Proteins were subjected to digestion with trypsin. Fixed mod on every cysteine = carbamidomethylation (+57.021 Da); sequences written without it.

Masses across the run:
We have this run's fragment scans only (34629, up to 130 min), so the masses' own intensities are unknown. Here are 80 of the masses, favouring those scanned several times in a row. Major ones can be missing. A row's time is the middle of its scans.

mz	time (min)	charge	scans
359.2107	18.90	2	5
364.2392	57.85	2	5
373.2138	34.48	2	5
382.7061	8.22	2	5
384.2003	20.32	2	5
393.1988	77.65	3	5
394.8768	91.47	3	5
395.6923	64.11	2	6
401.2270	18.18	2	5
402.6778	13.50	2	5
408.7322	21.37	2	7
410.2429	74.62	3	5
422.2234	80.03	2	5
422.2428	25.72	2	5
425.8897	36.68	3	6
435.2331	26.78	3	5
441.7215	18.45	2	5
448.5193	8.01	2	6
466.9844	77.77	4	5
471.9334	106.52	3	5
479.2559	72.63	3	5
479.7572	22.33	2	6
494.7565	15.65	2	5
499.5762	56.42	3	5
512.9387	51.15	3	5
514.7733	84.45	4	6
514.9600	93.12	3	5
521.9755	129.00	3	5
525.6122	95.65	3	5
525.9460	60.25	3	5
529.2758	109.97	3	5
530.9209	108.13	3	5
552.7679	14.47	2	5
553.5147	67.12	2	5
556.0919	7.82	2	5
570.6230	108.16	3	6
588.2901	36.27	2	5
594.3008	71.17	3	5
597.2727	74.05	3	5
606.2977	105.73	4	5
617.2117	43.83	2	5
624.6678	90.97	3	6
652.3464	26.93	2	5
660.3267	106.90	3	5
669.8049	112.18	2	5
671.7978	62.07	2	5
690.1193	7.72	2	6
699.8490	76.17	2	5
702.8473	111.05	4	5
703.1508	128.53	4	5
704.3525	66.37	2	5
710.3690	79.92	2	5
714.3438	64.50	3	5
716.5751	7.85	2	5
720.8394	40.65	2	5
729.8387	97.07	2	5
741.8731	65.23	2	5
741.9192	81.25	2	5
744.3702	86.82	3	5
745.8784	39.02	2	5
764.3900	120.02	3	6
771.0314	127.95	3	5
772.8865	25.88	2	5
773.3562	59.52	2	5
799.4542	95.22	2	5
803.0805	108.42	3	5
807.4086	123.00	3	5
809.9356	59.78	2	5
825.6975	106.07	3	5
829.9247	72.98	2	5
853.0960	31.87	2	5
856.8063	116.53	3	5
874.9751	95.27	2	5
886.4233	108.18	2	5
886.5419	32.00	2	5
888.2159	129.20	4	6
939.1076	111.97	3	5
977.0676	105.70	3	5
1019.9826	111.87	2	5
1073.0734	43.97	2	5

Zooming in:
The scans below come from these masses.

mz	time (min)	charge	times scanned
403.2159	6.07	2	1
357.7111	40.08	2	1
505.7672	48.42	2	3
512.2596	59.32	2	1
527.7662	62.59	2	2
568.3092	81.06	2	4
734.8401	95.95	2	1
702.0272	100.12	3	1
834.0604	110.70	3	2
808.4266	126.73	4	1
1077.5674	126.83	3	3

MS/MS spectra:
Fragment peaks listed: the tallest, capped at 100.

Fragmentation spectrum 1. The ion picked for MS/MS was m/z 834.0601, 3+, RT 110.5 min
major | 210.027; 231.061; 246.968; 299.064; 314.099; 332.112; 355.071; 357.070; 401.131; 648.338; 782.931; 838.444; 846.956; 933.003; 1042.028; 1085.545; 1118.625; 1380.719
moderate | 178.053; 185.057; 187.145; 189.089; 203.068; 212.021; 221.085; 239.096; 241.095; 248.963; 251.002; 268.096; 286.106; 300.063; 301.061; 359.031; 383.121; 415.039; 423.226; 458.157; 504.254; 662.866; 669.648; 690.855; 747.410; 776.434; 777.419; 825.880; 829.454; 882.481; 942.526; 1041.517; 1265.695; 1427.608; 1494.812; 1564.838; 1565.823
Peak assignments: 423.226 y3, 648.338 y5, 776.434 y6, 1118.625 y9, 1265.695 y10, 1380.719 y11, 690.855 y11^2+, 747.410 y12^2+, 1564.838 y13, 782.931 y13^2+, 846.956 y14^2+, 882.481 y15^2+, 933.003 y16^2+, 1041.517 y18^2+, 231.061 b2, 332.112 b3, 838.444 y14-NH3^2+, 314.099 b3-H2O, 401.131 b4-H2O, 458.157 b5-H2O, 203.068 a2, 189.089 TS internal
Likeliest peptide: DDTSGCTAQAIDFTQLKPQFEK (confidence 0.99)

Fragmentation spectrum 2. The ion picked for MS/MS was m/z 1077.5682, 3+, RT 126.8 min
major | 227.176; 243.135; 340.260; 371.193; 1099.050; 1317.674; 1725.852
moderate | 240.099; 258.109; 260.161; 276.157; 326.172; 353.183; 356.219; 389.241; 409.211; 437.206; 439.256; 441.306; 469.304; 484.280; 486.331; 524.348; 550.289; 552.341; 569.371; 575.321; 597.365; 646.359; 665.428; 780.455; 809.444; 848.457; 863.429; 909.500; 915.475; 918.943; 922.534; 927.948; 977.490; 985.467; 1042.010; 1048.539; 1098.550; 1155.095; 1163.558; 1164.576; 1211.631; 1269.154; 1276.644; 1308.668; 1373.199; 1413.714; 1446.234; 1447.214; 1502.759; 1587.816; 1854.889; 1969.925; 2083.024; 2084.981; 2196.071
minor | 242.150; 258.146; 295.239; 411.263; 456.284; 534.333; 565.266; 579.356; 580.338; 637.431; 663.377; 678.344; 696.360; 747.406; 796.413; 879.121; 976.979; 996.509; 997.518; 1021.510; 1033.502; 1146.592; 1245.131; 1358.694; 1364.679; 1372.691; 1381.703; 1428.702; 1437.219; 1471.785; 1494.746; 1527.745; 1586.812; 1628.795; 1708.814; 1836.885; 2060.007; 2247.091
Peak assignments: 276.157 y2, 389.241 y3, 575.321 y4, 646.359 y5, 747.406 y6, 848.457 y7, 977.490 y8, 1048.539 y9, 1163.558 y10, 1276.644 y11, 1413.714 y12, 1527.745 y13, 1628.795 y14, 1725.852 y15, 863.429 y15^2+, 1854.889 y16, 927.948 y16^2+, 1969.925 y17, 985.467 y17^2+, 2083.024 y18, 1042.010 y18^2+, 2196.071 y19, 1098.550 y19^2+, 1155.095 y20^2+, 1211.631 y21^2+, 1269.154 y22^2+, 1317.674 y23^2+, 1381.703 y24^2+, 1446.234 y25^2+, 1502.759 y26^2+, 227.176 b2, 340.260 b3, 469.304 b4, 597.365 b5, 809.444 b7, 922.534 b8, 258.146 y2-H2O, 1708.814 y15-NH3, 1836.885 y16-H2O, 918.943 y16-H2O^2+, 1033.502 y18-NH3^2+, 1146.592 y20-NH3^2+, 1308.668 y23-H2O^2+, 1372.691 y24-H2O^2+, 1373.199 y24-NH3^2+, 1437.219 y25-H2O^2+, 579.356 b5-H2O, 580.338 b5-NH3, 441.306 a4, 569.371 a5, 240.099 EQ-H2O internal, 243.135 LE internal, 258.109 EQ internal, 326.172 PDL internal, 353.183 LEQ-H2O internal, 356.219 LLE internal, 371.193 LEQ internal, 439.256 PDLL internal, 484.280 LLEQ internal, 552.341 PDLLL internal, 665.428 PDLLLL internal, 1099.050 y19^2+ M+1
Likeliest peptide: LLLEQPDLLLLDEPTNHLDAETTAWLEK (confidence 0.99)

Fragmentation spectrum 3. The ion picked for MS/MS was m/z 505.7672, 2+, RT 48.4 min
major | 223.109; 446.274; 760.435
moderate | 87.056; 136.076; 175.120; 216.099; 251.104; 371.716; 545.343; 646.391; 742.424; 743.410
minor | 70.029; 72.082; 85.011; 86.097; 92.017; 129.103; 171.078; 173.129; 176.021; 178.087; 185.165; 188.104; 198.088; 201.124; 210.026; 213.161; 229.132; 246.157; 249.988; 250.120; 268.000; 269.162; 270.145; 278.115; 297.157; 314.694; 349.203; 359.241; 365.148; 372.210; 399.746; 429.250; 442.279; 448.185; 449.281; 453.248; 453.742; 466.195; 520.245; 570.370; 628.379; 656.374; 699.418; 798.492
Peak assignments: 175.120 y1, 246.157 y2, 359.241 y3, 446.274 y4, 545.343 y5, 646.391 y6, 760.435 y7, 251.104 b2, 365.148 b3, 466.195 b4, 229.132 y2-NH3, 429.250 y4-NH3, 628.379 y6-H2O, 314.694 y6-H2O^2+, 742.424 y7-H2O, 743.410 y7-NH3, 371.716 y7-H2O^2+, 372.210 y7-NH3^2+, 453.248 y8-H2O^2+, 453.742 y8-NH3^2+, 448.185 b4-H2O, 223.109 a2, 173.129 TV-CO internal, 188.104 NT-CO internal, 198.088 NT-H2O internal, 201.124 TV internal, 216.099 NT internal, 250.120 YN-CO internal, 278.115 YN internal, 72.082 Imm-V, 86.097 Imm-L/I, 87.056 Imm-N, 136.076 Imm-Y
Likeliest peptide: SYNTVSLAR (confidence 0.99)

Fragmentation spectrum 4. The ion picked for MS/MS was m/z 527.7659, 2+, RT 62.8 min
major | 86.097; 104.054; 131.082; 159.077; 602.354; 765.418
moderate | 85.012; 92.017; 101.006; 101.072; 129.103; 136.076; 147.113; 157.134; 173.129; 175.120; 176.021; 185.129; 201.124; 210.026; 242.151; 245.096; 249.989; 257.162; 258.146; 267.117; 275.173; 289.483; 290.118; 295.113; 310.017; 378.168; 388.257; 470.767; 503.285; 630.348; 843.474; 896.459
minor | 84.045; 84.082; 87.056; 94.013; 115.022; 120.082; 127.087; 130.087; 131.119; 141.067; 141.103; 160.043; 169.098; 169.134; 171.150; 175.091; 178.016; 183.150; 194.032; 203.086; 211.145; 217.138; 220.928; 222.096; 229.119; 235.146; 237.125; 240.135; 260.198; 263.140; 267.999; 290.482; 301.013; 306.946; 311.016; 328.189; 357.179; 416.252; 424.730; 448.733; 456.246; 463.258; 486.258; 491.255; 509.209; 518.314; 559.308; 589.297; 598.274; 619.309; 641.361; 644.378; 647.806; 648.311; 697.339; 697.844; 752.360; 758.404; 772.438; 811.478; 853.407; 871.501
Peak assignments: 147.113 y1, 275.173 y2, 388.257 y3, 503.285 y4, 602.354 y5, 765.418 y6, 896.459 y7, 448.733 y7^2+, 159.077 b2, 290.118 b3, 129.103 y1-H2O, 130.087 y1-NH3, 257.162 y2-H2O, 258.146 y2-NH3, 486.258 y4-NH3, 141.067 b2-H2O, 131.082 a2, 175.091 AM-CO internal, 201.124 DL-CO internal, 203.086 AM internal, 229.119 DL internal, 235.146 YV-CO internal, 242.151 LQ internal, 263.140 YV internal, 267.117 MY-CO internal, 295.113 MY internal, 328.189 VDL internal, 357.179 DLQ internal, 378.168 YVD internal, 456.246 VDLQ internal, 491.255 YVDL internal, 509.209 MYVD internal, 84.045 Imm-Q-NH3, 84.082 Imm-K-NH3, 86.097 Imm-L/I, 101.072 Imm-Q, 104.054 Imm-M, 136.076 Imm-Y
Likeliest peptide: SAMYVDLQK (confidence 0.99)

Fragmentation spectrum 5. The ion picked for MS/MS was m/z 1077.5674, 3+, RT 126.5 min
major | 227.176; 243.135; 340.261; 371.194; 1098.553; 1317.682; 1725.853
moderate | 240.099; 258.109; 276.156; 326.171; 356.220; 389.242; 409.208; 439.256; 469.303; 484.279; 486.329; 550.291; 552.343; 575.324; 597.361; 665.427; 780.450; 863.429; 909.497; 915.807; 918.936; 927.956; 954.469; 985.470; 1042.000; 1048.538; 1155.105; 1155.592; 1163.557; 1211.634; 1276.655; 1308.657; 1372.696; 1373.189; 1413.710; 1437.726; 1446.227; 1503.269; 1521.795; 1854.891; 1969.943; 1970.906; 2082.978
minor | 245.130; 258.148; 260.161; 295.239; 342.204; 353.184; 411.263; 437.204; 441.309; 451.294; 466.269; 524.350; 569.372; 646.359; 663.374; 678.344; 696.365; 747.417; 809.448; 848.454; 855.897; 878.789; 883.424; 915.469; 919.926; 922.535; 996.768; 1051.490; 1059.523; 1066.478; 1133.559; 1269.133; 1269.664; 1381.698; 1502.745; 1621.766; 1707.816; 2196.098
Same precursor as scan 2 and at about the same time. Recurring here: that scan's y19^2+, y20^2+, y21^2+, y22^2+, y23^2+, y24^2+, y25^2+ and y26^2+.
Peak assignments: 276.156 y2, 389.242 y3, 575.324 y4, 646.359 y5, 747.417 y6, 848.454 y7, 1048.538 y9, 1163.557 y10, 1276.655 y11, 1413.710 y12, 1725.853 y15, 863.429 y15^2+, 1854.891 y16, 927.956 y16^2+, 1969.943 y17, 985.470 y17^2+, 2082.978 y18, 1042.000 y18^2+, 2196.098 y19, 1098.553 y19^2+, 1155.105 y20^2+, 1211.634 y21^2+, 1269.133 y22^2+, 1317.682 y23^2+, 1381.698 y24^2+, 1446.227 y25^2+, 1502.745 y26^2+, 227.176 b2, 340.261 b3, 469.303 b4, 597.361 b5, 809.448 b7, 922.535 b8, 258.148 y2-H2O, 1707.816 y15-H2O, 918.936 y16-H2O^2+, 1308.657 y23-H2O^2+, 1372.696 y24-H2O^2+, 1373.189 y24-NH3^2+, 1437.726 y25-NH3^2+, 451.294 b4-H2O, 441.309 a4, 569.372 a5, 240.099 EQ-H2O internal, 243.135 LE internal, 258.109 EQ internal, 326.171 PDL internal, 342.204 DLL internal, 353.184 LEQ-H2O internal, 356.220 LLE internal, 371.194 LEQ internal, 439.256 PDLL internal, 484.279 LLEQ internal, 552.343 PDLLL internal, 665.427 PDLLLL internal
Likeliest peptide: LLLEQPDLLLLDEPTNHLDAETTAWLEK (confidence 0.99)

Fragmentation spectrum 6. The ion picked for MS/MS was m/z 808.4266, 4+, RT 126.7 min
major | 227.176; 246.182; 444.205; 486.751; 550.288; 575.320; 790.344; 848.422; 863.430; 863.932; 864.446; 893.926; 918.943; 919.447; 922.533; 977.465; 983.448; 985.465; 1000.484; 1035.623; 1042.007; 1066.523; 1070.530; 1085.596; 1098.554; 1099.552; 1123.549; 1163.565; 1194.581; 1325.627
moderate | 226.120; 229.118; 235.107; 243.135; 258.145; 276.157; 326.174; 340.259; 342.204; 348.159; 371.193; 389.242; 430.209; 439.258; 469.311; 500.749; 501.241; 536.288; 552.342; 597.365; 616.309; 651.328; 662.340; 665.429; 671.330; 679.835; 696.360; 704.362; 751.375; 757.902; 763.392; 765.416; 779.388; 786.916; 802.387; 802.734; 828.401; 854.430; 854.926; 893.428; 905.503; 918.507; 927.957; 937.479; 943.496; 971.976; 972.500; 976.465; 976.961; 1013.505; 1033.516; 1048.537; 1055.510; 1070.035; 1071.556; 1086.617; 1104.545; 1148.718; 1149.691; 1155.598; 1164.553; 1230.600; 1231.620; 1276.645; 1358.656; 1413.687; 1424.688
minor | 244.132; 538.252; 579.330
The same neutral mass as scan 5, at another charge and at about the same time. Shared peaks include that scan's y9, y10, y11, y15^2+, y16^2+, y17^2+, y18^2+ and y19^2+.
Peak assignments: 276.157 y2, 389.242 y3, 575.320 y4, 1048.537 y9, 1163.565 y10, 1276.645 y11, 863.430 y15^2+, 927.957 y16^2+, 985.465 y17^2+, 1042.007 y18^2+, 1098.554 y19^2+, 227.176 b2, 340.259 b3, 469.311 b4, 597.365 b5, 922.533 b8, 1035.623 b9, 258.145 y2-H2O, 854.430 y15-H2O^2+, 854.926 y15-NH3^2+, 918.943 y16-H2O^2+, 919.447 y16-NH3^2+, 976.465 y17-H2O^2+, 976.961 y17-NH3^2+, 905.503 b8-NH3, 326.174 PDL internal, 342.204 DLL internal, 371.193 LEQ internal, 439.258 PDLL internal, 552.342 PDLLL internal, 665.429 PDLLLL internal, 863.932 y15^2+ M+1, 977.465 y17-NH3^2+ M+1
Likeliest peptide: LLLEQPDLLLLDEPTNHLDAETTAWLEK (confidence 0.99)

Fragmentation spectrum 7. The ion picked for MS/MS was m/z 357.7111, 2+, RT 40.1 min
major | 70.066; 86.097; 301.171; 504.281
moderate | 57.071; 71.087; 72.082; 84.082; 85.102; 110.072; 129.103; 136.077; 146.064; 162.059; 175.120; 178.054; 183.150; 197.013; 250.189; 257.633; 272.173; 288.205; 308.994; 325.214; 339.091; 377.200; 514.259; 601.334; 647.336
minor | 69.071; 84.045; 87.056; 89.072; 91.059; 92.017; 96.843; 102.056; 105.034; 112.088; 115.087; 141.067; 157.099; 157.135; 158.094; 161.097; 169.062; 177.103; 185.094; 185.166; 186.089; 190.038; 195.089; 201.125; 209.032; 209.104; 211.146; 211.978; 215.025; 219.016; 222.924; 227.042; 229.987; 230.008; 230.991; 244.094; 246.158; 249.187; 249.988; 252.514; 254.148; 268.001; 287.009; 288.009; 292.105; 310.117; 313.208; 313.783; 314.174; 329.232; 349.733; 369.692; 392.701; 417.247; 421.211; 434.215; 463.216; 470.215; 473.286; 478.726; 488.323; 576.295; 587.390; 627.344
Peak assignments: no assignments
Likeliest peptide: none found

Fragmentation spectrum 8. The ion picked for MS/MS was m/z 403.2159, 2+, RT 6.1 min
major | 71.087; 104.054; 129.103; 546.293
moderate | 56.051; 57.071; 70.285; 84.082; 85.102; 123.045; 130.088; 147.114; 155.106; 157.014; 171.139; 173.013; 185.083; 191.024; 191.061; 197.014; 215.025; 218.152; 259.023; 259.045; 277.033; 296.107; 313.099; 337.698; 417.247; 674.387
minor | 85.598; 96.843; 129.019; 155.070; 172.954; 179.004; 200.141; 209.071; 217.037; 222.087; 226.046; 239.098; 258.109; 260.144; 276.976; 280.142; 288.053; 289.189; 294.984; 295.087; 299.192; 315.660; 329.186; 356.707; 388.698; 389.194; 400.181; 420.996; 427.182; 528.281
Peak assignments: 147.114 y1, 218.152 y2, 289.189 y3, 417.247 y5, 546.293 y6, 674.387 y7, 337.698 y7^2+, 260.144 b2, 129.103 y1-H2O, 130.088 y1-NH3, 200.141 y2-H2O, 528.281 y6-H2O, 329.186 y7-NH3^2+, 258.109 EGA internal, 84.082 Imm-K-NH3, 104.054 Imm-M
Likeliest peptide: MKEGAAAK (confidence 0.99)

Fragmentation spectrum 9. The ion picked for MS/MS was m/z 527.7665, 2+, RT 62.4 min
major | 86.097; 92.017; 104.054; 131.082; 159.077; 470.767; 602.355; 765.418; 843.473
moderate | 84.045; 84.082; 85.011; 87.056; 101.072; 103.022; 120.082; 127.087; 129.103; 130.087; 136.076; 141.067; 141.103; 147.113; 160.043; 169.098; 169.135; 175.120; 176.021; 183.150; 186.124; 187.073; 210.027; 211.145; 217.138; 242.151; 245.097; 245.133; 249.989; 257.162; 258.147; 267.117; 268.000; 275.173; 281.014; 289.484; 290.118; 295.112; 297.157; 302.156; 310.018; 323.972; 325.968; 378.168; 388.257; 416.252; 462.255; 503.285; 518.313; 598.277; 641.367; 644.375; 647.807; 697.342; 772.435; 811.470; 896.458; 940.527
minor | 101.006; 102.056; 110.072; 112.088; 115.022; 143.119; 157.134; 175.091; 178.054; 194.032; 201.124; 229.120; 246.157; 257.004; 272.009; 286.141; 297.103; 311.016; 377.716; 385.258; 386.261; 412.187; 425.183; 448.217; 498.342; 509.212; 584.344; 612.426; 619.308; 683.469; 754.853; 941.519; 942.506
Same precursor as scan 4 and at about the same time. Recurring here: scan 4's b3, y1, y2, y3, y4, y5, y6 and y7.
Peak assignments: 147.113 y1, 275.173 y2, 388.257 y3, 503.285 y4, 602.355 y5, 765.418 y6, 896.458 y7, 159.077 b2, 290.118 b3, 129.103 y1-H2O, 130.087 y1-NH3, 257.162 y2-H2O, 258.147 y2-NH3, 584.344 y5-H2O, 141.067 b2-H2O, 131.082 a2, 378.168 YVD internal, 509.212 MYVD internal, 84.045 Imm-Q-NH3, 84.082 Imm-K-NH3, 86.097 Imm-L/I, 101.072 Imm-Q, 104.054 Imm-M, 136.076 Imm-Y
Likeliest peptide: SAMYVDLQK (confidence 0.99)

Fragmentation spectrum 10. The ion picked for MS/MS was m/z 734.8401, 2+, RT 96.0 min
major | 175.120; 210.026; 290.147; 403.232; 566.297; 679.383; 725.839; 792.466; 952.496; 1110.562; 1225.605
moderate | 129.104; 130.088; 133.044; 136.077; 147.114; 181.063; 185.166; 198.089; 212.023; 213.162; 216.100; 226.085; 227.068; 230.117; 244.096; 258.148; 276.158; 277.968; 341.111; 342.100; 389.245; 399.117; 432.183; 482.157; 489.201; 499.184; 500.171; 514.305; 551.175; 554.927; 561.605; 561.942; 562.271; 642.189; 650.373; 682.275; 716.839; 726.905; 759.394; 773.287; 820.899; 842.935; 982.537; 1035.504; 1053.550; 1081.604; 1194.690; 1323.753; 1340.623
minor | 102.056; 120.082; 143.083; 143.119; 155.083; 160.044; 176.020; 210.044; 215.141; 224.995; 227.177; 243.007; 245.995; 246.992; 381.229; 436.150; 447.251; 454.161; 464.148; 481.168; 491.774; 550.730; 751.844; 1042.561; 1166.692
Peak assignments: 175.120 y1, 290.147 y2, 403.232 y3, 566.297 y4, 679.383 y5, 792.466 y6, 952.496 y7, 1053.550 y8, 1110.562 y9, 1225.605 y10, 1340.623 y11, 244.096 b2, 226.085 b2-H2O, 227.068 b2-NH3, 341.111 b3-H2O, 342.100 b3-NH3, 399.117 b4-NH3, 499.184 b5-H2O, 500.171 b5-NH3, 773.287 b7-NH3, 216.100 a2, 725.839 parent-H2O^2+, 227.177 LL internal, 133.044 Imm-C(cam), 136.077 Imm-Y
Likeliest peptide: QDDGTCLLYIDR (confidence 0.99)

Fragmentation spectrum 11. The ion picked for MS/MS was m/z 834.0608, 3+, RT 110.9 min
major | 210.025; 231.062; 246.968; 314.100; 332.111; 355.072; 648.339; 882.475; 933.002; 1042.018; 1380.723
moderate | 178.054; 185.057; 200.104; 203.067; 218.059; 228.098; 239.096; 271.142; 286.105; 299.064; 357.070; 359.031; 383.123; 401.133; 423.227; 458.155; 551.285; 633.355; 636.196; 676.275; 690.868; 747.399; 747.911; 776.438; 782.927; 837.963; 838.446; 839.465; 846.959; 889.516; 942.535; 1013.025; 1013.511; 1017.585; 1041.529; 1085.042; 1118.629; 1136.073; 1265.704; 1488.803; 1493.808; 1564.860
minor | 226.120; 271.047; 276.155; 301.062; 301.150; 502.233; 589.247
The same precursor as scan 1 and at about the same time. Recurring here: scan 1's y11^2+, y12^2+, y13, y13^2+, y14^2+, y15^2+, y16^2+ and y18^2+.
Peak assignments: 276.155 y2, 423.227 y3, 551.285 y4, 648.339 y5, 776.438 y6, 889.516 y7, 1017.585 y8, 1118.629 y9, 1265.704 y10, 633.355 y10^2+, 1380.723 y11, 690.868 y11^2+, 1493.808 y12, 747.399 y12^2+, 1564.860 y13, 782.927 y13^2+, 846.959 y14^2+, 882.475 y15^2+, 933.002 y16^2+, 1013.025 y17^2+, 1041.529 y18^2+, 1085.042 y19^2+, 231.062 b2, 332.111 b3, 636.196 b6, 837.963 y14-H2O^2+, 838.446 y14-NH3^2+, 314.100 b3-H2O, 401.133 b4-H2O, 458.155 b5-H2O, 203.067 a2, 200.104 AQ internal, 218.059 GC internal, 226.120 PQ internal, 271.142 AQA internal, 301.150 TAQ internal, 502.233 PQFE internal
Likeliest peptide: DDTSGCTAQAIDFTQLKPQFEK (confidence 0.99)

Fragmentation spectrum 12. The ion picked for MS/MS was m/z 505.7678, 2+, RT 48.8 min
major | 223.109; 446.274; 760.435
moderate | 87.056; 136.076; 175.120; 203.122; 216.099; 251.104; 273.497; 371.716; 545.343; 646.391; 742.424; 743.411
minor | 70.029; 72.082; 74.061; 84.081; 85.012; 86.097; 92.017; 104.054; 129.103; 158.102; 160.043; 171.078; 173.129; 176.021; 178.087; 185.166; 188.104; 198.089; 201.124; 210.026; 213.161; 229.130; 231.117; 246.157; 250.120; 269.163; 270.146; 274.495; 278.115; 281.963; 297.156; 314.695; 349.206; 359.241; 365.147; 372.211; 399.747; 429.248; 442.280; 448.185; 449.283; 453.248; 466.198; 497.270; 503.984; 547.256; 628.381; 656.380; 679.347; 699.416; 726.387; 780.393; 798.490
The same precursor as scan 3 and at about the same time. Shared peaks include scan 3's b4, y1, y2, y3, y4, y5, y6 and y7.
Peak assignments: 175.120 y1, 246.157 y2, 359.241 y3, 446.274 y4, 545.343 y5, 646.391 y6, 760.435 y7, 251.104 b2, 365.147 b3, 466.198 b4, 229.130 y2-NH3, 429.248 y4-NH3, 628.381 y6-H2O, 314.695 y6-H2O^2+, 742.424 y7-H2O, 743.411 y7-NH3, 371.716 y7-H2O^2+, 372.211 y7-NH3^2+, 453.248 y8-H2O^2+, 448.185 b4-H2O, 547.256 b5-H2O, 223.109 a2, 173.129 TV-CO internal, 188.104 NT-CO internal, 198.089 NT-H2O internal, 201.124 TV internal, 216.099 NT internal, 250.120 YN-CO internal, 278.115 YN internal, 72.082 Imm-V, 74.061 Imm-T, 86.097 Imm-L/I, 87.056 Imm-N, 136.076 Imm-Y
Likeliest peptide: SYNTVSLAR (confidence 0.99)

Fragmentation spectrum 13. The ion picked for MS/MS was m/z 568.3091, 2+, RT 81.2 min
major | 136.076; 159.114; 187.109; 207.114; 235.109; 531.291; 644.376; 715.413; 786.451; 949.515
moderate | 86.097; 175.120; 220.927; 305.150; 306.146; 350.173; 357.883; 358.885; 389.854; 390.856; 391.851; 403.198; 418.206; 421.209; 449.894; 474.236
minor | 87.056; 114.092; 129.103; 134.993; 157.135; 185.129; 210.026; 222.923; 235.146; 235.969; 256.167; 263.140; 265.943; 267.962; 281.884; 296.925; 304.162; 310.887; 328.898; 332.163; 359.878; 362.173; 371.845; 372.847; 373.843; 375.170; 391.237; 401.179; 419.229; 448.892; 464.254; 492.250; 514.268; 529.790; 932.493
Peak assignments: 175.120 y1, 304.162 y2, 418.206 y3, 531.291 y4, 644.376 y5, 715.413 y6, 786.451 y7, 949.515 y8, 187.109 b2, 350.173 b3, 421.209 b4, 492.250 b5, 401.179 y3-NH3, 514.268 y4-NH3, 932.493 y8-NH3, 332.163 b3-H2O, 403.198 b4-H2O, 474.236 b5-H2O, 159.114 a2, 464.254 a5, 157.135 AI-CO internal, 185.129 AI internal, 207.114 YA-CO internal, 235.109 YA internal, 235.146 VY-CO internal, 256.167 AAI internal, 263.140 VY internal, 306.146 YAA internal, 419.229 YAAI internal, 86.097 Imm-L/I, 87.056 Imm-N, 136.076 Imm-Y
Likeliest peptide: SVYAAILNER (confidence 0.99)

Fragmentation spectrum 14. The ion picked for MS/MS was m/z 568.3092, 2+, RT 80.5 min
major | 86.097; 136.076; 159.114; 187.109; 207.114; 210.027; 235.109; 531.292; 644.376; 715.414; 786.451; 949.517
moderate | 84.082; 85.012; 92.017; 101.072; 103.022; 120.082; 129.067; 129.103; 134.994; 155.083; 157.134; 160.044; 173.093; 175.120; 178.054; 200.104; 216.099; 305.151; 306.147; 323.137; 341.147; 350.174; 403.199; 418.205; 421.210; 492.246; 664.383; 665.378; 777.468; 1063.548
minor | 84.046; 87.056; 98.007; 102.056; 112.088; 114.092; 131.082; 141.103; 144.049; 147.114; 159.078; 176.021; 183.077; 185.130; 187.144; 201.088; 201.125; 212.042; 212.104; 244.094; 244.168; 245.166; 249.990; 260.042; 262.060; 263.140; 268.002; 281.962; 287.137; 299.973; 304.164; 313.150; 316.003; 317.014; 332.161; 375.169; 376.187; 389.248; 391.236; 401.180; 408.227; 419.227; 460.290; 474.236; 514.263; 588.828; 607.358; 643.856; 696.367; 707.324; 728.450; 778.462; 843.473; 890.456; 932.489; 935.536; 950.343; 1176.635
Same precursor as scan 13. Shared peaks include that scan's y1, y2, y3, y4, y5, y6, y7 and y8.
Peak assignments: 175.120 y1, 304.164 y2, 418.205 y3, 531.292 y4, 644.376 y5, 715.414 y6, 786.451 y7, 949.517 y8, 187.109 b2, 350.174 b3, 421.210 b4, 492.246 b5, 287.137 y2-NH3, 401.180 y3-NH3, 514.263 y4-NH3, 932.489 y8-NH3, 332.161 b3-H2O, 403.199 b4-H2O, 474.236 b5-H2O, 159.114 a2, 157.134 AI-CO internal, 185.130 AI internal, 207.114 YA-CO internal, 216.099 NE-CO internal, 235.109 YA internal, 244.094 NE internal, 263.140 VY internal, 306.147 YAA internal, 84.046 Imm-E-H2O, 86.097 Imm-L/I, 87.056 Imm-N, 102.056 Imm-E, 112.088 Imm-R-NH3, 136.076 Imm-Y
Likeliest peptide: SVYAAILNER (confidence 0.99)

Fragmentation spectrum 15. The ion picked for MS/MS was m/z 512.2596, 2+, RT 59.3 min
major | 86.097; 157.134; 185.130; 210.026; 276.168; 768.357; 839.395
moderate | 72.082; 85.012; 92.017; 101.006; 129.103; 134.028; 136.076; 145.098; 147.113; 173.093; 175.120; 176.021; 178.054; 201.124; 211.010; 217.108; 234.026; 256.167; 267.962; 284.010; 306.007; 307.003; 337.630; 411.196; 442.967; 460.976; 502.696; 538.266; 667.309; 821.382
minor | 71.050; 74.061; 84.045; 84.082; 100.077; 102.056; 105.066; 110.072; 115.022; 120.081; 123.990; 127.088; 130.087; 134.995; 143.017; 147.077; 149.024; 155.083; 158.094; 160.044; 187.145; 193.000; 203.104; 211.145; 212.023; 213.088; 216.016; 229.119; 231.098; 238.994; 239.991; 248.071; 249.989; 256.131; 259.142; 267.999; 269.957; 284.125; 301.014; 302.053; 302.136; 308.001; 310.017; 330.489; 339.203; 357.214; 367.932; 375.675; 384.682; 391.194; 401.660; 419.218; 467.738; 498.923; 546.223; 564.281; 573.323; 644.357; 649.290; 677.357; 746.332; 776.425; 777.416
Peak assignments: 175.120 y1, 276.168 y2, 391.194 y3, 538.266 y4, 667.309 y5, 768.357 y6, 384.682 y6^2+, 839.395 y7, 185.130 b2, 256.167 b3, 357.214 b4, 158.094 y1-NH3, 259.142 y2-NH3, 375.675 y6-H2O^2+, 821.382 y7-H2O, 411.196 y7-H2O^2+, 467.738 y8-H2O^2+, 339.203 b4-H2O, 157.134 a2, 145.098 AT-CO internal, 155.083 AT-H2O internal, 173.093 AT internal, 203.104 TE-CO internal, 213.088 TE-H2O internal, 231.098 TE internal, 284.125 ATE-H2O internal, 302.136 ATE internal, 74.061 Imm-T, 84.045 Imm-E-H2O, 86.097 Imm-L/I, 102.056 Imm-E, 120.081 Imm-F
Likeliest peptide: ALATEFDTR (confidence 0.99)

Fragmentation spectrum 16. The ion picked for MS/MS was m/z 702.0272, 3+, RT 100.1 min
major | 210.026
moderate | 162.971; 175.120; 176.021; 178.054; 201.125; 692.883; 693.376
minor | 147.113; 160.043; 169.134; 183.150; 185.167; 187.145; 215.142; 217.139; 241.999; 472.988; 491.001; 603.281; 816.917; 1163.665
Peak assignments: no assignments
Likeliest peptide: none found

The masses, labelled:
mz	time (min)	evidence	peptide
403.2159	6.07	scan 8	MKEGAAAK
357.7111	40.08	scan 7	unlabelled
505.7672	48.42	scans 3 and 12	SYNTVSLAR
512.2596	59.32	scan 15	ALATEFDTR
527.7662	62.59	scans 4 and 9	SAMYVDLQK
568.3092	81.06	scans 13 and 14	SVYAAILNER
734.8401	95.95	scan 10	QDDGTCLLYIDR
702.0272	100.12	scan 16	unlabelled
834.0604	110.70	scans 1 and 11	DDTSGCTAQAIDFTQLKPQFEK
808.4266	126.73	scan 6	LLLEQPDLLLLDEPTNHLDAETTAWLEK
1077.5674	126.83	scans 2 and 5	LLLEQPDLLLLDEPTNHLDAETTAWLEK